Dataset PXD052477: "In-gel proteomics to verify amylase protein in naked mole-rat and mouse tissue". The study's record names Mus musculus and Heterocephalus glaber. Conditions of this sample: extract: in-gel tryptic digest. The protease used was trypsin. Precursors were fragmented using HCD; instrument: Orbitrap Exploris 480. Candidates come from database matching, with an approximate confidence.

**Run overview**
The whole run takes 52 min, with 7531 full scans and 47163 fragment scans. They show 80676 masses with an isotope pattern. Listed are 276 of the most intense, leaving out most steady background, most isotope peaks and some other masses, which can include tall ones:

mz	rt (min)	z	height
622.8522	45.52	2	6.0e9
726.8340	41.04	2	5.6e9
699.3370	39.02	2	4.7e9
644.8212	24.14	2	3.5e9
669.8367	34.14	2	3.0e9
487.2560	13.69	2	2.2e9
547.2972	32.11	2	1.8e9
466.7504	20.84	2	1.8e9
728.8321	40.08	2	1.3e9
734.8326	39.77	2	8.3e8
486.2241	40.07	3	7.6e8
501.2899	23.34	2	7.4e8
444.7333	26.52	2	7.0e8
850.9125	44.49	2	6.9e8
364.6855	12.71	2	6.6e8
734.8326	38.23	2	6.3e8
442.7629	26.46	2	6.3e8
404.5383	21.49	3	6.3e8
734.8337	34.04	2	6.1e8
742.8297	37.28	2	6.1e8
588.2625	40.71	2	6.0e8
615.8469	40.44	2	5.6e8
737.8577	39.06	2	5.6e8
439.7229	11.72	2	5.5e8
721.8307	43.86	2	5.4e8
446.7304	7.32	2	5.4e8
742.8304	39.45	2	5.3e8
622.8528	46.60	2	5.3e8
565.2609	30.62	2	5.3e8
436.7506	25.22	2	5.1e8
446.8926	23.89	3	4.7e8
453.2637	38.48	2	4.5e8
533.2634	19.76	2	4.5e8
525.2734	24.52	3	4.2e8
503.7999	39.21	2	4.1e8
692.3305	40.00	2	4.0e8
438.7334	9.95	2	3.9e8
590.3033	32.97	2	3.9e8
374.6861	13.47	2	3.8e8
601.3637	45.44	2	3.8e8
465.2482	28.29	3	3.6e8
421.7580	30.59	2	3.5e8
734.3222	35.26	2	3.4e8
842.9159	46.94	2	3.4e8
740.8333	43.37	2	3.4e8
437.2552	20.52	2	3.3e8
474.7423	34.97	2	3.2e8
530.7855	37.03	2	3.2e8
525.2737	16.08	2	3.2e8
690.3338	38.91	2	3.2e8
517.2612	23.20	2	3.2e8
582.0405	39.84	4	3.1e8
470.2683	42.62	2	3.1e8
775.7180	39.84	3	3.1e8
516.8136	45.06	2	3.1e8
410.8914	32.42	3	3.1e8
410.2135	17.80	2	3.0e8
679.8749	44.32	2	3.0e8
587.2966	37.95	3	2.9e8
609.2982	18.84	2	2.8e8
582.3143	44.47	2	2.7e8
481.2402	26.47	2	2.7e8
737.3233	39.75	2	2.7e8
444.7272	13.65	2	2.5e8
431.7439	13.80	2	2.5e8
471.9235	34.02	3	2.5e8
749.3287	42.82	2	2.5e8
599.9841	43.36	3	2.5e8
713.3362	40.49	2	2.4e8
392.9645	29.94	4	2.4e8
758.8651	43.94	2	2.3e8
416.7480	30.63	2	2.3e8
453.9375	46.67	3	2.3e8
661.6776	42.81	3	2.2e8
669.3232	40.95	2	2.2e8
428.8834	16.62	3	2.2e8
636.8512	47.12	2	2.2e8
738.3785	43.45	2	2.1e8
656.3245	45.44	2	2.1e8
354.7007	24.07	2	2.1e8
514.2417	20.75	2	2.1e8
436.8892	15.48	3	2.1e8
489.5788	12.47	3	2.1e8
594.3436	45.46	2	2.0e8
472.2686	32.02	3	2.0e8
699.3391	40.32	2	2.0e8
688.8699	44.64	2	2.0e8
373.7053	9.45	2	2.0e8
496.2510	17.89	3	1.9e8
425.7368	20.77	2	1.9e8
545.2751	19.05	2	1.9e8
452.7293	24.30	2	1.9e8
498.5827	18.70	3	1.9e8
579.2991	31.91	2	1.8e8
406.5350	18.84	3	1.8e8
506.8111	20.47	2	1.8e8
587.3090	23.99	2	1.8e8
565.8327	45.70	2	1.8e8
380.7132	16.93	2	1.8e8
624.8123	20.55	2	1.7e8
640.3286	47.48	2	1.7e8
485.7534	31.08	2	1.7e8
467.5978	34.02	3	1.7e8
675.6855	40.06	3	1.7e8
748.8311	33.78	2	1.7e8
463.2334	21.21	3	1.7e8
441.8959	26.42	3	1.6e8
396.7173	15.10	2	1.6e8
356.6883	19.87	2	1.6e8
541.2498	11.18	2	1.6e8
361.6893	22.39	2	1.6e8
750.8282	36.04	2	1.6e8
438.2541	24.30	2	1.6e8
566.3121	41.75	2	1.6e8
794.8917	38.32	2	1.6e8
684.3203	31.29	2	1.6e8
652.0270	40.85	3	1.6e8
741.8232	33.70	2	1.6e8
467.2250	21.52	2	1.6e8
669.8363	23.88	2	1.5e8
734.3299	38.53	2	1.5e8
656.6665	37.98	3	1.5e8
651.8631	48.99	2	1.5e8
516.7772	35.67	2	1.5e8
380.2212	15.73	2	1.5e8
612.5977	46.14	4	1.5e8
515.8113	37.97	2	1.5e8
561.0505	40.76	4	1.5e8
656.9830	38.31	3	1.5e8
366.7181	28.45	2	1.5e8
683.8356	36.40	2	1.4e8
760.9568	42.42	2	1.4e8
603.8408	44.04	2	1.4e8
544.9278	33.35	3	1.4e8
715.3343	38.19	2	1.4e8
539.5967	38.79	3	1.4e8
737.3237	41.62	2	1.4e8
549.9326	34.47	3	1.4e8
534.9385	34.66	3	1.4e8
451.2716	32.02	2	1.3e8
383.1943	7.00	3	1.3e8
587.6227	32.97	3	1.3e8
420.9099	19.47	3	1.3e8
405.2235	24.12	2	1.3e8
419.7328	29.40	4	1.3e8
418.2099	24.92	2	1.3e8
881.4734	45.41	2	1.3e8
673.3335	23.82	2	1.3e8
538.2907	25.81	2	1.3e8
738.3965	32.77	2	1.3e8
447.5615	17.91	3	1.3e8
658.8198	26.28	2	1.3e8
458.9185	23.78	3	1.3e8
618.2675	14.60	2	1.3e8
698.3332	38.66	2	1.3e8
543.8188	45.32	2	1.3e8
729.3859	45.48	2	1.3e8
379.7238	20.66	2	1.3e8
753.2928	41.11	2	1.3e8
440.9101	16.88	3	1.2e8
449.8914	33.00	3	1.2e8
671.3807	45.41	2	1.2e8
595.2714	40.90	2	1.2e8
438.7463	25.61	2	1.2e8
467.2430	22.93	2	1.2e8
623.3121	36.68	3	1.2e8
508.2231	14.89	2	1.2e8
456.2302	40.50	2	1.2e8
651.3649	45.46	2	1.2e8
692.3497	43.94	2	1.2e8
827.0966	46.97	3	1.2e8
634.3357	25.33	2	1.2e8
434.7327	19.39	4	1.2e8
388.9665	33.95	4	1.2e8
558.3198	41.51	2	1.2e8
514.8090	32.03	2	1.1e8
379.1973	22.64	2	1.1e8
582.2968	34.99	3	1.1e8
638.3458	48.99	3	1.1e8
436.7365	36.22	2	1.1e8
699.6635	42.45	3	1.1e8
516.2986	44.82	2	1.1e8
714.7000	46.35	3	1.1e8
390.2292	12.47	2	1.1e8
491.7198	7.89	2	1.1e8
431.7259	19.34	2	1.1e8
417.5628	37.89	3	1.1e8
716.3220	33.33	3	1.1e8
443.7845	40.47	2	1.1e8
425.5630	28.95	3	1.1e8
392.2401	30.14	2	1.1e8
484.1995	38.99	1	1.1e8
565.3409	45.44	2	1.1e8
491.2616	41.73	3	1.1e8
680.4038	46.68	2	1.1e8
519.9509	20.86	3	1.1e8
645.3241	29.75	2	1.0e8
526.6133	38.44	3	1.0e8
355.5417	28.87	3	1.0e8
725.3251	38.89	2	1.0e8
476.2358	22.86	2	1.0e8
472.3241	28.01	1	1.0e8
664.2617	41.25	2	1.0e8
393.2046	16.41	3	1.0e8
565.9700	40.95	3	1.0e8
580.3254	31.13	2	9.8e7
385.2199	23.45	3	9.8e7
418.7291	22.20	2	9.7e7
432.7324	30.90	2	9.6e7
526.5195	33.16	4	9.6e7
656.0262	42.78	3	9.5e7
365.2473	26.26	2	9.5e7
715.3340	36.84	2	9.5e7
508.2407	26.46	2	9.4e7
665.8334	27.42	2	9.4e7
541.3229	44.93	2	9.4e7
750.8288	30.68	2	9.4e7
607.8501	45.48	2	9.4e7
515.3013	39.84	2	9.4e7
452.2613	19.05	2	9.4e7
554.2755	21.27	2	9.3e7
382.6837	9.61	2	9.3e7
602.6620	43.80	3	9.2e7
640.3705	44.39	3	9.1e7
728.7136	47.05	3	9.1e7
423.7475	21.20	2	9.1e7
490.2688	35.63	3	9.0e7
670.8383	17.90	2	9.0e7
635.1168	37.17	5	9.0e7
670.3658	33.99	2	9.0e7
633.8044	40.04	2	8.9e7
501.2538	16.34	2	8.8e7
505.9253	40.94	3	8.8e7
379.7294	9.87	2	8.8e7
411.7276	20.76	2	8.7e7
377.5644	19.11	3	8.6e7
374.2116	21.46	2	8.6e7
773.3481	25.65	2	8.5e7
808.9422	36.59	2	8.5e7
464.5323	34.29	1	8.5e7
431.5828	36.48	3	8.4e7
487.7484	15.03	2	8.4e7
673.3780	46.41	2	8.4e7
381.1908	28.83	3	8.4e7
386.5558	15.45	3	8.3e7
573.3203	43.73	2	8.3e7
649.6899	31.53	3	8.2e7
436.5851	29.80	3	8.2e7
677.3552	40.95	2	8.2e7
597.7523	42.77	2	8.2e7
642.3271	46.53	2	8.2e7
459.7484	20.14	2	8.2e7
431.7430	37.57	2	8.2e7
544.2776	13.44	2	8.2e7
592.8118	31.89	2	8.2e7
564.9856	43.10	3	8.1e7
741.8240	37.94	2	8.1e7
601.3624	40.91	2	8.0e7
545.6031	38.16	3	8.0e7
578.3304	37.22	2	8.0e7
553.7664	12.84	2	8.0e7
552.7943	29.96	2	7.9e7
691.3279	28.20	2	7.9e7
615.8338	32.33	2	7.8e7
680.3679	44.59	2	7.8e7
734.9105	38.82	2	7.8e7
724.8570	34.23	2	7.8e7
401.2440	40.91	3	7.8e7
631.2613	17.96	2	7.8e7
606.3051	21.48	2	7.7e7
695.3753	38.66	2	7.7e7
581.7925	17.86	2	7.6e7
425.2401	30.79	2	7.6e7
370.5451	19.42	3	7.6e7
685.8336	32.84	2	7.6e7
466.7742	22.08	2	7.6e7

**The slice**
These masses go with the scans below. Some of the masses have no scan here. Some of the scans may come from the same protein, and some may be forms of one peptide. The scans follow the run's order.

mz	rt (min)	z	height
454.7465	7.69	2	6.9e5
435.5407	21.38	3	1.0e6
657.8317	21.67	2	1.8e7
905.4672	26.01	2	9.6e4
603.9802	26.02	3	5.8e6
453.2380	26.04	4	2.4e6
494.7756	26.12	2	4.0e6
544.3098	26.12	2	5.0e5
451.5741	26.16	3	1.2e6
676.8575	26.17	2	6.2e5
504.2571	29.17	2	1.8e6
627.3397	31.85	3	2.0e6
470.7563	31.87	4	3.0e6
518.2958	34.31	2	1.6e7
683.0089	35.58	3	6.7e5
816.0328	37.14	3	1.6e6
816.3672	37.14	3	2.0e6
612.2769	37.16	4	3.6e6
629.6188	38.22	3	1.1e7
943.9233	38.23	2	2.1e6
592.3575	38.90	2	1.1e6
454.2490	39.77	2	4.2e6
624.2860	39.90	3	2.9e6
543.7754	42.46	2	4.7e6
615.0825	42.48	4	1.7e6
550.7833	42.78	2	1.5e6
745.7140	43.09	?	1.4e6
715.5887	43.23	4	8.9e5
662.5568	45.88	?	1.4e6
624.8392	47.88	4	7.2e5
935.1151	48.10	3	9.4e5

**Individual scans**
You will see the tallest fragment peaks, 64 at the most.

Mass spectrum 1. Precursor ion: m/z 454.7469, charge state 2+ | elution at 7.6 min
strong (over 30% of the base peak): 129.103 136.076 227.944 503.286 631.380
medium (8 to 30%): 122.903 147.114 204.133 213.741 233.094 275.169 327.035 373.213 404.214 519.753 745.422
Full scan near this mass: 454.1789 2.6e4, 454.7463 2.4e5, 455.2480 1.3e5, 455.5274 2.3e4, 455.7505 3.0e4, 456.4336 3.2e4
Ions assigned: y1 = 147.114 | y2 = 204.133 | y3 = 275.169 | y4 = 404.214 | y5 = 503.286 | y6 = 631.380 | y7 = 745.422 | y7++ = 373.213 | y1-H2O = 129.103 | Y immonium = 136.076
Candidates:
#1 YNKVEAGK (confidence 0.99)
Source protein: Hydroxymethylglutaryl-CoA synthase (HMGCS2, G5BV18, Heterocephalus glaber)

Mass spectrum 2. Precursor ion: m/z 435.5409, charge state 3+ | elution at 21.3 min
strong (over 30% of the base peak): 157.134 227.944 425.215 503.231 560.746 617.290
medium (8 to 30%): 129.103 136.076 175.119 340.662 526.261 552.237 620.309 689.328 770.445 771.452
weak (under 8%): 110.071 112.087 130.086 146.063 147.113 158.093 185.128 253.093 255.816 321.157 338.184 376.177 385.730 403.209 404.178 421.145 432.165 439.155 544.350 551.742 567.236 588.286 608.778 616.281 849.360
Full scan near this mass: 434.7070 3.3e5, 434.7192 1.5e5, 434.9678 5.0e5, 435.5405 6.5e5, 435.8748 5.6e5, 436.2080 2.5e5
Ions assigned: y1 = 175.119 | y2 = 338.184 | y3 = 425.215 | y4 = 526.261 | y5 = 689.328 | y6 = 849.360 | y7++ = 503.231 | y8++ = 560.746 | y9++ = 617.290 | b2 = 185.128 | b5 = 616.281 | y1-NH3 = 158.093 | y2-NH3 = 321.157 | y8-H2O++ = 551.742 | y8-NH3++ = 552.237 | y9-NH3++ = 608.778 | a2 = 157.134 | internal DRC[+57.0215] = 432.165 | R-NH3 immonium = 112.087 | Y immonium = 136.076
Candidates:
#1 ALDRC[+57.0215]YTSYR (confidence 0.99)
Source protein: Hydroxymethylglutaryl-CoA synthase (HMGCS2, G5BV18, Heterocephalus glaber)

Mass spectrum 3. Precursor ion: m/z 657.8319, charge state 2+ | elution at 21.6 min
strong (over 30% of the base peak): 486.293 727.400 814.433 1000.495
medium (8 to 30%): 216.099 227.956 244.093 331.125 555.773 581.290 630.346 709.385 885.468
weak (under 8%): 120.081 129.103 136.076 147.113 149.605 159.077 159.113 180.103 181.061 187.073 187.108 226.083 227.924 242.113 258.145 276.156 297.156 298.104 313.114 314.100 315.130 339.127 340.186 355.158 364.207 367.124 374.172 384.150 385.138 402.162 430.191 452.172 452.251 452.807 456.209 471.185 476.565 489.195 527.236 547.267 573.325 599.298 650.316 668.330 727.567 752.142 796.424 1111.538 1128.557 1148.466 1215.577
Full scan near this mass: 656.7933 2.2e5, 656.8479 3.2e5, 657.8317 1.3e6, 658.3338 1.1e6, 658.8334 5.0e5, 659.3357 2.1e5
Ions assigned: y1 = 147.113 | y2 = 276.156 | y4 = 486.293 | y5 = 573.325 | y6 = 630.346 | y7 = 727.400 | y7++ = 364.207 | y8 = 814.433 | y9 = 885.468 | y10 = 1000.495 | y11 = 1128.557 | y12 = 1215.577 | b2 = 187.108 | b4 = 430.191 | y1-H2O = 129.103 | y2-H2O = 258.145 | y7-H2O = 709.385 | y8-H2O = 796.424 | y11-NH3 = 1111.538 | y11-H2O++ = 555.773 | y12-H2O++ = 599.298 | b3-H2O = 297.156 | a2 = 159.113 | internal AS = 159.077 | internal DA = 187.073 | internal SQ = 216.099 | internal SPG = 242.113 | internal QD = 244.093 | internal SQD-H2O = 313.114 | internal QDA = 315.130 | internal SQD = 331.125 | internal PLE = 340.186 | internal SQDA = 402.162 | internal PGSPL = 452.251 | internal PGSPLE = 581.290
Candidates:
#1 VSQDASPGSPLEK (confidence 0.99)
Source protein: Hydroxymethylglutaryl-CoA synthase (HMGCS2, G5BV18, Heterocephalus glaber)

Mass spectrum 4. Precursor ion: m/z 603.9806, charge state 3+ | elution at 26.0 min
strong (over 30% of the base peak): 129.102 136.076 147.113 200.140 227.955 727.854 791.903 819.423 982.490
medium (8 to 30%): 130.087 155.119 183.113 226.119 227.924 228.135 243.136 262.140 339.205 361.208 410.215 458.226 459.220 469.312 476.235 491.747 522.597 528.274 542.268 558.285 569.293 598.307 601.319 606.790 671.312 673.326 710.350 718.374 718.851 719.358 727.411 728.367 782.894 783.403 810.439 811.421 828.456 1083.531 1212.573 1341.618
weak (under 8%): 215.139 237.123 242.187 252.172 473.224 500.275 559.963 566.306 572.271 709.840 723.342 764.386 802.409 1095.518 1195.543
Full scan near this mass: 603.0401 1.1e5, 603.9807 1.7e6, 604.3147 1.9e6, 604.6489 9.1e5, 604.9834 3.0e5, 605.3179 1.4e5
Ions assigned: y1 = 147.113 | y2 = 262.140 | y3 = 361.208 | y4 = 476.235 | y6 = 718.374 | y7 = 819.423 | y7++ = 410.215 | y8 = 982.490 | y8++ = 491.747 | y9 = 1083.531 | y9++ = 542.268 | y10 = 1212.573 | y10++ = 606.790 | y11 = 1341.618 | y11++ = 671.312 | y12++ = 727.854 | y13++ = 791.903 | y13+++ = 528.274 | b2 = 228.135 | b4 = 469.312 | b7 = 828.456 | y1-H2O = 129.102 | y1-NH3 = 130.087 | y4-H2O = 458.226 | y10-NH3 = 1195.543 | y12-H2O++ = 718.851 | y13-H2O++ = 782.894 | b3-NH3 = 339.205 | b7-H2O = 810.439 | b7-NH3 = 811.421 | a2 = 200.140 | p-NH3+++ = 598.307 | internal LE-CO = 215.139 | internal LK = 242.187 | internal LE = 243.136 | internal TNKD = 459.220 | internal LEET = 473.224 | internal KLEE = 500.275 | Y immonium = 136.076 | y12-H2O++ isotope = 719.358
Candidates:
#1 NLKLEETYTNKDVDK (confidence 0.99)
Source protein: Hydroxymethylglutaryl-CoA synthase (HMGCS2, G5BV18, Heterocephalus glaber)

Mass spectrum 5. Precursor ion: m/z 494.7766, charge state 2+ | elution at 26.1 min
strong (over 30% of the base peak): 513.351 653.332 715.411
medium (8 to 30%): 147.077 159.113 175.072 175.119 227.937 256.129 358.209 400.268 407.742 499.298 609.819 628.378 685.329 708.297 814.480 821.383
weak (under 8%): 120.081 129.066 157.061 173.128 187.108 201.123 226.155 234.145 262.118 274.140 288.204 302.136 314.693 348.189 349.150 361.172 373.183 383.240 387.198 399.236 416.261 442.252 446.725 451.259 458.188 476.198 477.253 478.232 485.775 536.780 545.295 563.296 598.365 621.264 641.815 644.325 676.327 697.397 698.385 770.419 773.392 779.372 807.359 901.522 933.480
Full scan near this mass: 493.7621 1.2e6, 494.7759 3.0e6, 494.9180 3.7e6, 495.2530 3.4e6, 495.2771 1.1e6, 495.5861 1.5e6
Ions assigned: y1 = 175.119 | y3 = 400.268 | y4 = 513.351 | y5 = 628.378 | y5++ = 314.693 | y6 = 715.411 | y6++ = 358.209 | y7 = 814.480 | y7++ = 407.742 | y8++ = 451.259 | b2 = 175.072 | b3 = 274.140 | b4 = 361.172 | b5 = 476.198 | y3-NH3 = 383.240 | y6-H2O = 697.397 | y6-NH3 = 698.385 | y8-H2O++ = 442.252 | b2-H2O = 157.061 | b3-H2O = 256.129 | b5-H2O = 458.188 | a2 = 147.077 | p-H2O++ = 485.775 | internal SV-CO = 159.113 | internal SV = 187.108 | internal PK = 226.155 | internal VSD = 302.136
Candidates:
#1 SSVSDLPKR (confidence 0.99)
Source protein: Hydroxymethylglutaryl-CoA synthase (HMGCS2, G5BV18, Heterocephalus glaber)

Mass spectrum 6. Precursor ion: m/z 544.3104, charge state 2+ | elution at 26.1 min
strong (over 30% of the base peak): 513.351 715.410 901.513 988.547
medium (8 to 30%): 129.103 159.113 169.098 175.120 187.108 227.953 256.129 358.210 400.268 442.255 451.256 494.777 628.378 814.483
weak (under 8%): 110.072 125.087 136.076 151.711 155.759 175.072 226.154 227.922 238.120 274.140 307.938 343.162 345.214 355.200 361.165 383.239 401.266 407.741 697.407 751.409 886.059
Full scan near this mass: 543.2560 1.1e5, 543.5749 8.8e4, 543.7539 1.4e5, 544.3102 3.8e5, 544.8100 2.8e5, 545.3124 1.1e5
Against scan 5, this peptide measures about 99.07 Da heavier. The two peak together, so the shorter may have broken off the longer in the ion source. Recurring here: that scan's y3, y4, y5, y6, y6++, y7, y7++ and y8++. Shifted by that mass: that scan's b2 to 274.140 (b3 here).
Ions assigned: y1 = 175.120 | y3 = 400.268 | y4 = 513.351 | y5 = 628.378 | y6 = 715.410 | y6++ = 358.210 | y7 = 814.483 | y7++ = 407.741 | y8 = 901.513 | y8++ = 451.256 | y9 = 988.547 | y9++ = 494.777 | b2 = 187.108 | b3 = 274.140 | y3-NH3 = 383.239 | y6-H2O = 697.407 | y8-H2O++ = 442.255 | b2-H2O = 169.098 | b3-H2O = 256.129 | b4-H2O = 355.200 | a2 = 159.113 | internal SS = 175.072 | internal PK = 226.154
Candidates:
#1 VSSVSDLPKR (confidence 0.99)
Source protein: Hydroxymethylglutaryl-CoA synthase (HMGCS2, G5BV18, Heterocephalus glaber)

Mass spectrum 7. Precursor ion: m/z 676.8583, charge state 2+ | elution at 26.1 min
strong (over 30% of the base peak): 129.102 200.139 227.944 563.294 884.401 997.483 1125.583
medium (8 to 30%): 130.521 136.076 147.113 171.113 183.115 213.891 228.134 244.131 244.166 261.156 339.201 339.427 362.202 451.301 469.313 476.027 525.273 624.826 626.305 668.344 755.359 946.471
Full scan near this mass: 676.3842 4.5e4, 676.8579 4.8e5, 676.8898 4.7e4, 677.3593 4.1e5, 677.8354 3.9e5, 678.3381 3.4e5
Relative to scan 4, this peptide measures about 457.22 Da lighter. Recurring here: that scan's b2, b4 and y1. Shifted by that mass: that scan's y6 to 261.156 (y2 here), y7 to 362.202 (y3 here), y8 to 525.273 (y4 here), y9 to 626.305 (y5 here), y10 to 755.359 (y6 here).
Ions assigned: y1 = 147.113 | y2 = 261.156 | y3 = 362.202 | y4 = 525.273 | y5 = 626.305 | y6 = 755.359 | y7 = 884.401 | y8 = 997.483 | y9 = 1125.583 | y9++ = 563.294 | b2 = 228.134 | b4 = 469.313 | y1-H2O = 129.102 | y2-NH3 = 244.131 | b3-NH3 = 339.201 | b4-H2O = 451.301 | a2 = 200.139 | p-NH3++ = 668.344 | Y immonium = 136.076
Candidates:
#1 NLKLEETYTNK (confidence 0.99)
Source protein: Hydroxymethylglutaryl-CoA synthase (HMGCS2, G5BV18, Heterocephalus glaber)

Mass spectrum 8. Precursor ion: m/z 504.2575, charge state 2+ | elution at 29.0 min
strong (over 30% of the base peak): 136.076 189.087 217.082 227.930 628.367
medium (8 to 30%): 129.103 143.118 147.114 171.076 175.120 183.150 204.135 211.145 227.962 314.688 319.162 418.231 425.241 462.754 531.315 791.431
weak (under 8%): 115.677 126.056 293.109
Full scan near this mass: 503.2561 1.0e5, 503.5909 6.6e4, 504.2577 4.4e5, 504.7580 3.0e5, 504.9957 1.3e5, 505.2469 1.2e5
Ions assigned: y1 = 147.114 | y2 = 204.135 | y3 = 319.162 | y4 = 418.231 | y5 = 531.315 | y6 = 628.367 | y6++ = 314.688 | y7 = 791.431 | b2 = 217.082 | y1-H2O = 129.103 | a2 = 189.087 | internal PL-CO = 183.150 | internal PL = 211.145 | internal PLVD = 425.241 | Y immonium = 136.076
Candidates:
#1 SEYPLVDGK (confidence 0.90)
#2 SEYPIVDGK (confidence 0.05)
These differ only by I and L, which have the same mass.
Source protein: Hydroxymethylglutaryl-CoA synthase (HMGCS2, G5BV18, Heterocephalus glaber)

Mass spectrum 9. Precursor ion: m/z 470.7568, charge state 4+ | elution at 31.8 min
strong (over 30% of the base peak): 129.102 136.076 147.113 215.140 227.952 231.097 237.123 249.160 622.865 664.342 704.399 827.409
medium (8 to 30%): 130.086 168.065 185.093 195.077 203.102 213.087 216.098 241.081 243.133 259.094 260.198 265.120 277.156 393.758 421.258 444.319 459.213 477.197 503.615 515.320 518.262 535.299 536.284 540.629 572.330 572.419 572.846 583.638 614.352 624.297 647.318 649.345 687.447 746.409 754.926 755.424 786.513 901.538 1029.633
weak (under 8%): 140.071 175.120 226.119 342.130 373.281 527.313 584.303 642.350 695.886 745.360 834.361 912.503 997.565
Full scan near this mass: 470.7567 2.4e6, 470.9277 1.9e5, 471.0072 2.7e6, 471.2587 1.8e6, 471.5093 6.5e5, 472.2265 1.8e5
Ions assigned: y1 = 147.113 | y2 = 260.198 | y3 = 373.281 | y4 = 444.319 | y5 = 572.419 | y6 = 687.447 | y7 = 786.513 | y7++ = 393.758 | y8 = 901.538 | y9 = 1029.633 | y9++ = 515.320 | y11++ = 622.865 | y12++ = 704.399 | y13++ = 754.926 | y13+++ = 503.615 | b2 = 243.133 | y1-H2O = 129.102 | y1-NH3 = 130.086 | y11-NH3++ = 614.352 | y12-NH3++ = 695.886 | y13-NH3++ = 746.409 | b7-NH3 = 834.361 | b13-H2O++ = 745.360 | a2 = 215.140 | internal ET-CO = 203.102 | internal ET-H2O = 213.087 | internal TN = 216.098 | internal ET = 231.097 | internal TY-CO = 237.123 | internal EE-H2O = 241.081 | internal EE = 259.094 | internal TY = 265.120 | Y immonium = 136.076 | y13++ isotope = 755.424
Candidates:
#1 LEETYTNKDVDKALLK (confidence 0.99)
Source protein: Hydroxymethylglutaryl-CoA synthase (HMGCS2, G5BV18, Heterocephalus glaber)

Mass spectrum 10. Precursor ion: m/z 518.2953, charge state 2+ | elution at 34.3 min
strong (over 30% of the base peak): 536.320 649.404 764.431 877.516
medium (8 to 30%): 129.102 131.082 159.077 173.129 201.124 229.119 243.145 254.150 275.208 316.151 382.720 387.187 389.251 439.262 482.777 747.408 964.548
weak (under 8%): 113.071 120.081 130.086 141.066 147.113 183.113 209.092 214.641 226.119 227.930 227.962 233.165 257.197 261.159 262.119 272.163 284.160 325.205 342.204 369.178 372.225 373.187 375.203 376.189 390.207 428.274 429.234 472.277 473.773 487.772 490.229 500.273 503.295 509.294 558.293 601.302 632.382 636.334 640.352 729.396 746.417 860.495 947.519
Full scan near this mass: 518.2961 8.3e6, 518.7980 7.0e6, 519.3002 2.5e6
Ions assigned: y1 = 147.113 | y2 = 275.208 | y3 = 389.251 | y4 = 536.320 | y5 = 649.404 | y5++ = 325.205 | y6 = 764.431 | y6++ = 382.720 | y7 = 877.516 | y7++ = 439.262 | y8 = 964.548 | y8++ = 482.777 | b2 = 159.077 | b3 = 272.163 | b4 = 387.187 | b5 = 500.273 | y1-H2O = 129.102 | y1-NH3 = 130.086 | y2-H2O = 257.197 | y3-NH3 = 372.225 | y5-NH3 = 632.382 | y6-H2O = 746.417 | y6-NH3 = 747.408 | y7-NH3 = 860.495 | y8-NH3 = 947.519 | y8-H2O++ = 473.773 | b2-H2O = 141.066 | b3-H2O = 254.150 | b4-H2O = 369.178 | a2 = 131.082 | a5 = 472.277 | p-H2O++ = 509.294 | internal SL-CO = 173.129 | internal SL-H2O = 183.113 | internal SL = 201.124 | internal LD = 229.119 | internal IF-CO = 233.165 | internal NK = 243.145 | internal IF = 261.159 | internal FN = 262.119 | internal SLD = 316.151 | internal LDI = 342.204 | internal IFN = 375.203 | internal DIF = 376.189 | internal SLDI = 429.234 | internal DIFN = 490.229 | internal IFNK = 503.295 | F immonium = 120.081
Candidates:
#1 ASLDIFNKK (confidence 0.99)
Source protein: Hydroxymethylglutaryl-CoA synthase (HMGCS2, G5BV18, Heterocephalus glaber)

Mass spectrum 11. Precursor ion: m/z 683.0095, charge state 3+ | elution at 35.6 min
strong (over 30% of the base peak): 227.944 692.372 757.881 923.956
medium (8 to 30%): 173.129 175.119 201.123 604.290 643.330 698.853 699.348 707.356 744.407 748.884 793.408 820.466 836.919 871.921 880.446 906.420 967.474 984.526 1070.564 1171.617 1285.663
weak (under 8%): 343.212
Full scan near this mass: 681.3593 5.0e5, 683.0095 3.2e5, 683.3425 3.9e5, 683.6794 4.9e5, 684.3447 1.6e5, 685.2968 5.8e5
Ions assigned: y1 = 175.119 | y6 = 692.372 | y7 = 820.466 | y9 = 1070.564 | y10 = 1171.617 | y11 = 1285.663 | y11++ = 643.330 | y12++ = 707.356 | y13++ = 757.881 | y14++ = 793.408 | y15++ = 836.919 | y16++ = 880.446 | y17++ = 923.956 | y18++ = 967.474 | b2 = 201.123 | y12-NH3++ = 698.853 | y13-H2O++ = 748.884 | y16-NH3++ = 871.921 | a2 = 173.129
Candidates:
#1 LSSSSATQNTSYKGLEAFR (confidence 0.99)
Source protein: Hydroxymethylglutaryl-CoA synthase (HMGCS2, G5BV18, Heterocephalus glaber)

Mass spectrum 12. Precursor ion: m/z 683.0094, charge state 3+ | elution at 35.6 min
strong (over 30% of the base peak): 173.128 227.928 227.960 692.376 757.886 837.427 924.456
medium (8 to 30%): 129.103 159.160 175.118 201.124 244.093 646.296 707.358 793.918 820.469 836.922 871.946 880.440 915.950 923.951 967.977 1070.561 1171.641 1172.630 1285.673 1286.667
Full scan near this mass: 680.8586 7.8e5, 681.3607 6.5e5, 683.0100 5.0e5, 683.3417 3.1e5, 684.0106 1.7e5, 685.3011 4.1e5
Same precursor as scan 11 and at about the same time. Shared peaks include scan 11's y7, y9, y11, y12++, y13++, y15++, y16++ and y17++.
Ions assigned: y1 = 175.118 | y6 = 692.376 | y7 = 820.469 | y9 = 1070.561 | y11 = 1285.673 | y12++ = 707.358 | y13++ = 757.886 | y15++ = 836.922 | y16++ = 880.440 | y17++ = 923.951 | b2 = 201.124 | a2 = 173.128 | y17++ isotope = 924.456 | y11 isotope = 1286.667
Candidates:
#1 LSSSSATQNTSYKGLEAFR (confidence 0.99)
Source protein: Hydroxymethylglutaryl-CoA synthase (HMGCS2, G5BV18, Heterocephalus glaber)

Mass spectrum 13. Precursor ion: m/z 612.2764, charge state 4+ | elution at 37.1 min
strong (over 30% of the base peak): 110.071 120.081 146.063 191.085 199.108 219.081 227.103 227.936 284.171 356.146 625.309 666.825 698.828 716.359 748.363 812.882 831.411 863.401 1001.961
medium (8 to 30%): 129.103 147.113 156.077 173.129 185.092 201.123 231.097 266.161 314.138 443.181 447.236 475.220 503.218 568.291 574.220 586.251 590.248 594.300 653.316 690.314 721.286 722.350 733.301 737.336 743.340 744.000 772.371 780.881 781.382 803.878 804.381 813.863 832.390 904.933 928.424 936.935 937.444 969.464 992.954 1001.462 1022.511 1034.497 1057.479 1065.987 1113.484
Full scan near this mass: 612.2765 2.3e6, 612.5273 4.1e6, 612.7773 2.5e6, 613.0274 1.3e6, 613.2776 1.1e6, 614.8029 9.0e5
Ions assigned: y1 = 147.113 | y2 = 284.171 | y3 = 447.236 | y4 = 594.300 | y8++ = 568.291 | y9++ = 625.309 | y10++ = 698.828 | y11++ = 748.363 | y12++ = 812.882 | y13++ = 863.401 | y14++ = 936.935 | y15++ = 1001.462 | y16++ = 1065.987 | y17+++ = 743.340 | b2 = 219.081 | b5 = 574.220 | b6 = 721.286 | y1-H2O = 129.103 | y2-H2O = 266.161 | y10-CH4SO++ = 666.825 | y10-NH3++ = 690.314 | y11-CH4SO++ = 716.359 | y12-CH4SO++ = 780.881 | y12-H2O++ = 803.878 | y12-NH3++ = 804.381 | y13-CH4SO++ = 831.411 | y14-NH3++ = 928.424 | y15-CH4SO++ = 969.464 | y15-NH3++ = 992.954 | y16-NH3++ = 1057.479 | a2 = 191.085 | internal SP = 185.092 | internal PE-CO = 199.108 | internal PE = 227.103 | internal TE = 231.097 | internal SPE = 314.138 | internal PEE = 356.146 | internal SPEE = 443.181 | internal PEEF = 503.218 | internal PEEFTE = 733.301 | H immonium = 110.071 | F immonium = 120.081 | y12-CH4SO++ isotope = 781.382 | y14++ isotope = 937.444 | y15++ isotope = 1001.961
Candidates:
#1 MSPEEFTEVM[+15.9949]NQREQFYHK (confidence 0.99)
Source protein: Hydroxymethylglutaryl-CoA synthase (HMGCS2, G5BV18, Heterocephalus glaber)

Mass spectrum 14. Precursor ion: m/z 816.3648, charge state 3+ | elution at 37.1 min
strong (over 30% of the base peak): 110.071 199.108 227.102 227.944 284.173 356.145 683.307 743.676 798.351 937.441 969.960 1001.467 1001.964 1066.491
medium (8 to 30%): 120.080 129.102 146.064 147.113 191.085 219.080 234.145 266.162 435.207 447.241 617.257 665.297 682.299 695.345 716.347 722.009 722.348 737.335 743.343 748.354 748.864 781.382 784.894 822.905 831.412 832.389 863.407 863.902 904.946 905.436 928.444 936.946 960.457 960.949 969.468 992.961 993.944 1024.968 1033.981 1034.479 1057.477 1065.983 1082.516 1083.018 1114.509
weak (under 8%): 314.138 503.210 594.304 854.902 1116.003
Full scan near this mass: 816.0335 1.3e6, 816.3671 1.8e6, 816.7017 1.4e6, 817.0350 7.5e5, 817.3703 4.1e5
Ions assigned: y1 = 147.113 | y2 = 284.173 | y3 = 447.241 | y4 = 594.304 | y11++ = 748.354 | y13++ = 863.407 | y14++ = 936.946 | y15++ = 1001.467 | y16++ = 1065.983 | y17++ = 1114.509 | y17+++ = 743.343 | b2 = 219.080 | b13++ = 798.351 | y1-H2O = 129.102 | y2-H2O = 266.162 | y13-CH4SO++ = 831.412 | y13-NH3++ = 854.902 | y14-CH4SO++ = 904.946 | y15-CH4SO++ = 969.468 | y15-NH3++ = 992.961 | y16-CH4SO++ = 1033.981 | y16-NH3++ = 1057.477 | y17-CH4SO++ = 1082.516 | a2 = 191.085 | internal PEE = 356.145 | H immonium = 110.071 | F immonium = 120.080 | y17+++ isotope = 743.676 | y13++ isotope = 863.902 | y14++ isotope = 937.441 | y15++ isotope = 1001.964 | y16-CH4SO++ isotope = 1034.479 | y16++ isotope = 1066.491 | y17-CH4SO++ isotope = 1083.018
Candidates:
#1 MSPEEFTEVM[+15.9949]NQREQFYHK isolated at M+1 (confidence 0.99)
Source protein: Hydroxymethylglutaryl-CoA synthase (HMGCS2, G5BV18, Heterocephalus glaber)

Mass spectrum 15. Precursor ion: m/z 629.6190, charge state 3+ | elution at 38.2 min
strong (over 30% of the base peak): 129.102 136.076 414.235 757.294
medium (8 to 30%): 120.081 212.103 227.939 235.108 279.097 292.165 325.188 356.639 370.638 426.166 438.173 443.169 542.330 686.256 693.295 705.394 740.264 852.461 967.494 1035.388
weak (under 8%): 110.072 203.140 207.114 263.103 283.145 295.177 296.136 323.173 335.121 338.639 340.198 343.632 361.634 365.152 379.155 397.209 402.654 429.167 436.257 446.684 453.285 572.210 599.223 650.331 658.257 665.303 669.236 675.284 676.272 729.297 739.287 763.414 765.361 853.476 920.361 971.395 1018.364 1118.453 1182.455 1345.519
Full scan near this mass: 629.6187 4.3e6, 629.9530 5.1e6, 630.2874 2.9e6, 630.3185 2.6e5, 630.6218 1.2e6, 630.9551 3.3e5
Ions assigned: y2 = 203.140 | y4 = 414.235 | y5 = 542.330 | y6 = 705.394 | y7 = 852.461 | y8 = 967.494 | b3 = 296.136 | b4 = 443.169 | b5 = 572.210 | b6 = 686.256 | b6++ = 343.632 | b7 = 757.294 | b7++ = 379.155 | b8 = 920.361 | b9 = 1035.388 | b10 = 1182.455 | b11 = 1345.519 | y4-NH3 = 397.209 | b6-NH3 = 669.236 | b6-NH3++ = 335.121 | b7-CH4SO = 693.295 | b7-H2O = 739.287 | b7-NH3 = 740.264 | b7-NH3++ = 370.638 | b9-NH3 = 1018.364 | b10-CH4SO = 1118.453 | a7 = 729.297 | internal AY-CO = 207.114 | internal PN = 212.103 | internal AY = 235.108 | internal DF = 263.103 | internal YD = 279.097 | internal YK = 292.165 | internal PNL = 325.188 | internal KPN = 340.198 | internal YDF = 426.166 | internal KPNL = 453.285 | H immonium = 110.072 | F immonium = 120.081 | Y immonium = 136.076
Candidates:
#1 GTHM[+15.9949]ENAYDFYKPNLA (confidence 0.99)
Source protein: Hydroxymethylglutaryl-CoA synthase (HMGCS2, G5BV18, Heterocephalus glaber)

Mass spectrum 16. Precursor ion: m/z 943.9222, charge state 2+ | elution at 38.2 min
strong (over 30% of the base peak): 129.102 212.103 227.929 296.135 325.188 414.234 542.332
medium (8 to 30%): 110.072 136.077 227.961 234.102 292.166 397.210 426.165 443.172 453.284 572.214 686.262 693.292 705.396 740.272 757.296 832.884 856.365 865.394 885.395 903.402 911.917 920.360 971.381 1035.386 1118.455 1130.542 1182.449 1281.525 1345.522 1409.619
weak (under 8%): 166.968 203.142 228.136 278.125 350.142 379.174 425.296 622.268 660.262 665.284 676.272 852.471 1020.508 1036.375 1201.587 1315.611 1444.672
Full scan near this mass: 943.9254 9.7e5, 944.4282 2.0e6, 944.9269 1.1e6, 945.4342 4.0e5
Same neutral mass as scan 15, in a different charge state and at about the same time. The peaks in common include that scan's b9, b10, b11, y2, y4, y5, y6 and y7.
Ions assigned: y2 = 203.142 | y4 = 414.234 | y5 = 542.332 | y6 = 705.396 | y7 = 852.471 | y9 = 1130.542 | y10 = 1201.587 | y11 = 1315.611 | y12 = 1444.672 | b3 = 296.135 | b4 = 443.172 | b5 = 572.214 | b6 = 686.262 | b7 = 757.296 | b8 = 920.360 | b9 = 1035.386 | b10 = 1182.449 | b11 = 1345.522 | y4-NH3 = 397.210 | y14-NH3++ = 856.365 | b3-H2O = 278.125 | b4-CH4SO = 379.174 | b7-CH4SO = 693.292 | b7-NH3 = 740.272 | b10-CH4SO = 1118.455 | b11-CH4SO = 1281.525 | b12-CH4SO = 1409.619 | internal PN = 212.103 | internal NL = 228.136 | internal YK = 292.166 | internal PNL = 325.188 | internal YDF = 426.165 | internal KPNL = 453.284 | H immonium = 110.072 | Y immonium = 136.077
Candidates:
#1 GTHM[+15.9949]ENAYDFYKPNLA (confidence 0.99)
Source protein: Hydroxymethylglutaryl-CoA synthase (HMGCS2, G5BV18, Heterocephalus glaber)

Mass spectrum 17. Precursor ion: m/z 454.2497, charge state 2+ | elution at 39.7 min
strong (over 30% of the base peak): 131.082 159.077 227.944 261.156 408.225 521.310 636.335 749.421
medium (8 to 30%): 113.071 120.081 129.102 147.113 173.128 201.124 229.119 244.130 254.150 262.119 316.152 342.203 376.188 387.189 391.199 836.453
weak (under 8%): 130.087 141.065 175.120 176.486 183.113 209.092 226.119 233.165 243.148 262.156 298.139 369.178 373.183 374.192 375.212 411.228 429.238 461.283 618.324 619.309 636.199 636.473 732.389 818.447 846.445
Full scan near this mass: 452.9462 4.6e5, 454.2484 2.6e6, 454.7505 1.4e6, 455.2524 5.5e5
Against scan 10, the neutral mass is about 128.09 Da lighter. Shared peaks include scan 10's b2, b4 and y1. Shifted by that mass: that scan's y3 to 261.156 (y2 here), y4 to 408.225 (y3 here), y5 to 521.310 (y4 here), y6 to 636.335 (y5 here), y7 to 749.421 (y6 here).
Ions assigned: y1 = 147.113 | y2 = 261.156 | y3 = 408.225 | y4 = 521.310 | y5 = 636.335 | y6 = 749.421 | y6++ = 375.212 | y7 = 836.453 | b2 = 159.077 | b4 = 387.189 | y1-H2O = 129.102 | y1-NH3 = 130.087 | y2-H2O = 243.148 | y2-NH3 = 244.130 | y3-NH3 = 391.199 | y5-H2O = 618.324 | y5-NH3 = 619.309 | y6-NH3 = 732.389 | y7-H2O = 818.447 | b2-H2O = 141.065 | b3-H2O = 254.150 | b4-H2O = 369.178 | a2 = 131.082 | internal SL-CO = 173.128 | internal SL-H2O = 183.113 | internal SL = 201.124 | internal LD = 229.119 | internal FN = 262.119 | internal SLD-H2O = 298.139 | internal SLD = 316.152 | internal LDI = 342.203 | internal DIF = 376.188 | internal SLDI = 429.238 | F immonium = 120.081
Candidates:
#1 ASLDIFNK (confidence 0.99)
Source protein: Hydroxymethylglutaryl-CoA synthase (HMGCS2, G5BV18, Heterocephalus glaber)

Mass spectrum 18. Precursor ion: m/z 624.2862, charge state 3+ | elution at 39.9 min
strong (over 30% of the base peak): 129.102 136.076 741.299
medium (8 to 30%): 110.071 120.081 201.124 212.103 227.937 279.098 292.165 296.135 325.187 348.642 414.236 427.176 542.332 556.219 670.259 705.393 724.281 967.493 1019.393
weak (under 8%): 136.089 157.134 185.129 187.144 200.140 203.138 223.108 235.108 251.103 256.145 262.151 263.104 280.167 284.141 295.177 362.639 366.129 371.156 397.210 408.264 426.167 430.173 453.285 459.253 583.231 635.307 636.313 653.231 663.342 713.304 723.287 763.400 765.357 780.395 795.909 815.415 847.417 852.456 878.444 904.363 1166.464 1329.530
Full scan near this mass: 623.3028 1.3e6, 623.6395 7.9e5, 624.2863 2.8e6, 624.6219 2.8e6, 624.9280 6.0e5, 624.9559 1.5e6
Compared with scan 16, this peptide measures about 15.99 Da lighter. Recurring here: that scan's b3, y2, y4, y5, y6 and y7. Shifted by that mass: that scan's b4 to 427.176, b5 to 556.219, b6 to 670.259, b7 to 741.299, b8 to 904.363.
Ions assigned: y2 = 203.138 | y4 = 414.236 | y5 = 542.332 | y6 = 705.393 | y7 = 852.456 | y8 = 967.493 | b3 = 296.135 | b4 = 427.176 | b5 = 556.219 | b6 = 670.259 | b7 = 741.299 | b7++ = 371.156 | b8 = 904.363 | b9 = 1019.393 | b10 = 1166.464 | b11 = 1329.530 | y2-H2O = 185.129 | y4-NH3 = 397.210 | b6-NH3 = 653.231 | b7-H2O = 723.287 | b7-NH3 = 724.281 | b7-NH3++ = 362.639 | a7 = 713.304 | internal PN = 212.103 | internal AY = 235.108 | internal YD-CO = 251.103 | internal DF = 263.104 | internal YD = 279.098 | internal YK = 292.165 | internal PNL = 325.187 | internal YDF = 426.167 | internal KPNL = 453.285 | H immonium = 110.071 | F immonium = 120.081 | Y immonium = 136.076
Candidates:
#1 GTHMENAYDFYKPNLA (confidence 0.99)
Source protein: Hydroxymethylglutaryl-CoA synthase (HMGCS2, G5BV18, Heterocephalus glaber)

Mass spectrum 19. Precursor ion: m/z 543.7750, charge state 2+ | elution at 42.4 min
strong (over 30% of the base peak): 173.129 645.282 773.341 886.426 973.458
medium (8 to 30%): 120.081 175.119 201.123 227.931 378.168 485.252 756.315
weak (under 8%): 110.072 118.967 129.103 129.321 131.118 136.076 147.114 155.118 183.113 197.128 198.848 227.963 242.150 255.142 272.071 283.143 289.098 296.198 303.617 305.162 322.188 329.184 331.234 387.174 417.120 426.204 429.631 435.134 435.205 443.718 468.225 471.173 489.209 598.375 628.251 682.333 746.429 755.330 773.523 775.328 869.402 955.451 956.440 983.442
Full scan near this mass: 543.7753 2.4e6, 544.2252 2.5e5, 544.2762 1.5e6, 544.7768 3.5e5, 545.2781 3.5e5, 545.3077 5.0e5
Ions assigned: y1 = 175.119 | y2 = 322.188 | y3 = 485.252 | y4 = 645.282 | y5 = 773.341 | y5++ = 387.174 | y6 = 886.426 | y6++ = 443.718 | y7 = 973.458 | b2 = 201.123 | y2-NH3 = 305.162 | y3-NH3 = 468.225 | y4-NH3 = 628.251 | y5-NH3 = 756.315 | y6-NH3 = 869.402 | y6-NH3++ = 435.205 | y7-H2O = 955.451 | y7-NH3 = 956.440 | b2-H2O = 183.113 | b3-H2O = 296.198 | a2 = 173.129 | internal IQ = 242.150 | internal QC[+57.0215] = 289.098 | internal SIQ = 329.184 | internal C[+57.0215]YF = 471.173 | F immonium = 120.081 | Y immonium = 136.076
Candidates:
#1 LSIQC[+57.0215]YFR (confidence 0.99)
Source protein: Hydroxymethylglutaryl-CoA synthase (HMGCS2, G5BV18, Heterocephalus glaber)

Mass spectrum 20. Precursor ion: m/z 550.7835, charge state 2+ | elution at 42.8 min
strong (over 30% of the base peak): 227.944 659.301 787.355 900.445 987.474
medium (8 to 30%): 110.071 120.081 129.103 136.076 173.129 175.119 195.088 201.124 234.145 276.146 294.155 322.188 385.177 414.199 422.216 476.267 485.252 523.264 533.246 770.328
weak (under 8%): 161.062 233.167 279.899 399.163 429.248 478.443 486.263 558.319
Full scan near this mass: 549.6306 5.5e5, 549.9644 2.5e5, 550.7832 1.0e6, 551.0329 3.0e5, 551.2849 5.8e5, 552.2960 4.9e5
Against scan 19, this peptide measures about 14.02 Da heavier. The peaks in common include that scan's b2, y1, y2 and y3. Shifted by that mass: that scan's y4 to 659.301, y5 to 787.355, y6 to 900.445, y7 to 987.474.
Ions assigned: y1 = 175.119 | y2 = 322.188 | y3 = 485.252 | y4 = 659.301 | y5 = 787.355 | y6 = 900.445 | y7 = 987.474 | b2 = 201.124 | y5-NH3 = 770.328 | a2 = 173.129 | F immonium = 120.081 | Y immonium = 136.076
Candidates:
#1 LSIQC[+71.0371]YFR (confidence 0.90)
Source protein: Hydroxymethylglutaryl-CoA synthase (HMGCS2, G5BV18, Heterocephalus glaber)

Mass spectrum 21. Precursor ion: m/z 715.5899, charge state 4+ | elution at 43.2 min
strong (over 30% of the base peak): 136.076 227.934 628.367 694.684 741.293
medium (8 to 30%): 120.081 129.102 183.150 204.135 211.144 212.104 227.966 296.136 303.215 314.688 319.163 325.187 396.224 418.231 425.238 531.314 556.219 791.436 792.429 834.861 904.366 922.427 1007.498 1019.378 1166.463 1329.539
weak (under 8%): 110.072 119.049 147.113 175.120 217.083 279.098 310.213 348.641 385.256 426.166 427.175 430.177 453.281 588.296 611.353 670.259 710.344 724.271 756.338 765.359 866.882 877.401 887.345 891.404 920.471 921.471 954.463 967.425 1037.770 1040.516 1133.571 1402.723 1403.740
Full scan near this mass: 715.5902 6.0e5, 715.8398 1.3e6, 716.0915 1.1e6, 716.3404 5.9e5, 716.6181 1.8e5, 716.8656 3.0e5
Compared with scan 18, this peptide measures about 988.49 Da heavier. Recurring here: that scan's b3, b4, b5, b6, b7, b8, b10 and b11. Shifted by that mass: that scan's y4 to 1402.723 (y13 here).
Ions assigned: y1 = 147.113 | y2 = 204.135 | y3 = 319.163 | y4 = 418.231 | y5 = 531.314 | y6 = 628.367 | y6++ = 314.688 | y7 = 791.436 | y7++ = 396.224 | y8 = 920.471 | y9 = 1007.498 | y13 = 1402.723 | b3 = 296.136 | b4 = 427.175 | b5 = 556.219 | b6 = 670.259 | b7 = 741.293 | b8 = 904.366 | b10 = 1166.463 | b11 = 1329.539 | b14++ = 834.861 | b15++ = 891.404 | y1-H2O = 129.102 | b7-NH3 = 724.271 | b8-NH3 = 887.345 | internal PL-CO = 183.150 | internal PL = 211.144 | internal PN = 212.104 | internal SE = 217.083 | internal YD = 279.098 | internal PLV = 310.213 | internal PNL = 325.187 | internal PLVD = 425.238 | internal YDF = 426.166 | internal KPNL = 453.281 | H immonium = 110.072 | F immonium = 120.081 | Y immonium = 136.076
Candidates:
#1 GTHMENAYDFYKPNLASEYPLVDGK (confidence 0.99)
Source protein: Hydroxymethylglutaryl-CoA synthase (HMGCS2, G5BV18, Heterocephalus glaber)

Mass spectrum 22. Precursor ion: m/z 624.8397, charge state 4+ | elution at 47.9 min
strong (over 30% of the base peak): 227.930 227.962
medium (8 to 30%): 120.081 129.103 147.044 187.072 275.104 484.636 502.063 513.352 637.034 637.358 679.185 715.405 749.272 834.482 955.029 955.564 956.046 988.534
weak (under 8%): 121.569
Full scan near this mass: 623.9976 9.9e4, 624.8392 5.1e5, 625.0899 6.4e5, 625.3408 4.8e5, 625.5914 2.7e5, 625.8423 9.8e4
Relative to scan 6, this peptide measures about 1408.72 Da heavier. Shared peaks include that scan's y4, y6 and y9.
Ions assigned: y4 = 513.352 | y6 = 715.405 | y9 = 988.534 | y15++ = 834.482 | y18++ = 955.029 | y18+++ = 637.034
Candidates:
#1 VSQDASPGSPLEKLVSSVSDLPKR (confidence 0.60)
Source protein: Hydroxymethylglutaryl-CoA synthase (HMGCS2, G5BV18, Heterocephalus glaber), if the peptide is right

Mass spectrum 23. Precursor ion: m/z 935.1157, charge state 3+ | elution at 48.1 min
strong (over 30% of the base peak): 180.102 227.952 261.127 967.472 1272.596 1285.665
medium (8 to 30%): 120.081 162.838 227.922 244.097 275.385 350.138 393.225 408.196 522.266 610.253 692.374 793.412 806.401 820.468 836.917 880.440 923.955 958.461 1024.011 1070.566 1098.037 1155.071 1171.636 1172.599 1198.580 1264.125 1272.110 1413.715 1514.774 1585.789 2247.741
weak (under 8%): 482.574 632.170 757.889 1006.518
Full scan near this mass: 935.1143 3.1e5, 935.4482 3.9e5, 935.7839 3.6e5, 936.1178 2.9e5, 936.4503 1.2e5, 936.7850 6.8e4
Against scan 11, this peptide measures about 756.32 Da heavier. Recurring here: that scan's y9, y11, y13++, y14++, y15++, y16++, y17++ and y18++.
Ions assigned: y3 = 393.225 | y4 = 522.266 | y6 = 692.374 | y7 = 820.468 | y9 = 1070.566 | y11 = 1285.665 | y12 = 1413.715 | y13 = 1514.774 | y13++ = 757.889 | y14 = 1585.789 | y14++ = 793.412 | y15++ = 836.917 | y16++ = 880.440 | y17++ = 923.955 | y18++ = 967.472 | y19++ = 1024.011 | y21++ = 1155.071 | y22++ = 1198.580 | y23++ = 1272.110 | b2 = 261.127 | b3 = 408.196 | b5 = 610.253 | y18-H2O++ = 958.461 | internal FSD = 350.138 | F immonium = 120.081
Candidates:
#1 LM[+15.9949]FSDFLSSSSATQNTSYKGLEAFR (confidence 0.99)
Source protein: Hydroxymethylglutaryl-CoA synthase (HMGCS2, G5BV18, Heterocephalus glaber)

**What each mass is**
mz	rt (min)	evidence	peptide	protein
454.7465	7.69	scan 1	YNKVEAGK	HMGCS2
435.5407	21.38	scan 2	ALDRC[+57.0215]YTSYR	HMGCS2
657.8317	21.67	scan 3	VSQDASPGSPLEK	HMGCS2
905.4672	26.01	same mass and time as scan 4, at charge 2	NLKLEETYTNKDVDK	HMGCS2
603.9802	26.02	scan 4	NLKLEETYTNKDVDK	HMGCS2
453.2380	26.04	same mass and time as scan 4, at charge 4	NLKLEETYTNKDVDK	HMGCS2
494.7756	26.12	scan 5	SSVSDLPKR	HMGCS2
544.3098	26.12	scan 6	VSSVSDLPKR	HMGCS2
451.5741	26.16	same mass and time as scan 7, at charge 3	NLKLEETYTNK	HMGCS2
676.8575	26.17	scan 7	NLKLEETYTNK	HMGCS2
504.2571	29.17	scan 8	SEYPLVDGK	HMGCS2
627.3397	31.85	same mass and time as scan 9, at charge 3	LEETYTNKDVDKALLK	HMGCS2
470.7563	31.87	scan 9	LEETYTNKDVDKALLK	HMGCS2
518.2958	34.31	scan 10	ASLDIFNKK	HMGCS2
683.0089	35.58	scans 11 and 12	LSSSSATQNTSYKGLEAFR	HMGCS2
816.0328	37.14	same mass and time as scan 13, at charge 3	MSPEEFTEVM[+15.9949]NQREQFYHK	HMGCS2
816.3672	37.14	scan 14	MSPEEFTEVM[+15.9949]NQREQFYHK isolated at M+1	HMGCS2
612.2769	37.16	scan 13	MSPEEFTEVM[+15.9949]NQREQFYHK	HMGCS2
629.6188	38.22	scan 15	GTHM[+15.9949]ENAYDFYKPNLA	HMGCS2
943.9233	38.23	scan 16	GTHM[+15.9949]ENAYDFYKPNLA	HMGCS2
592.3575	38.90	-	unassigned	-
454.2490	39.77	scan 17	ASLDIFNK	HMGCS2
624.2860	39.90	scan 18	GTHMENAYDFYKPNLA	HMGCS2
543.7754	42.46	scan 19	LSIQC[+57.0215]YFR	HMGCS2
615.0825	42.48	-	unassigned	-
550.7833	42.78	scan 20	LSIQC[+71.0371]YFR	HMGCS2
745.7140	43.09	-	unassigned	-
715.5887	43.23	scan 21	GTHMENAYDFYKPNLASEYPLVDGK	HMGCS2
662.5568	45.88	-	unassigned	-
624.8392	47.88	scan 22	VSQDASPGSPLEKLVSSVSDLPKR (uncertain)	HMGCS2, if the peptide is right
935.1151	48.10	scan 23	LM[+15.9949]FSDFLSSSSATQNTSYKGLEAFR	HMGCS2

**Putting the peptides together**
- Scans 1, 2, 3, 4, 5, 6, 7, 8, 9, 10, 11, 12, 13, 14, 15, 16, 17, 18, 19, 20, 21 and 23: 17 peptides of Hydroxymethylglutaryl-CoA synthase (HMGCS2, G5BV18, Heterocephalus glaber). These scans cover residues 76-83, 232-274, 315-367, 425-437, 439-448 and 455-473 of its 508 residues. Scan 22 may belong here too.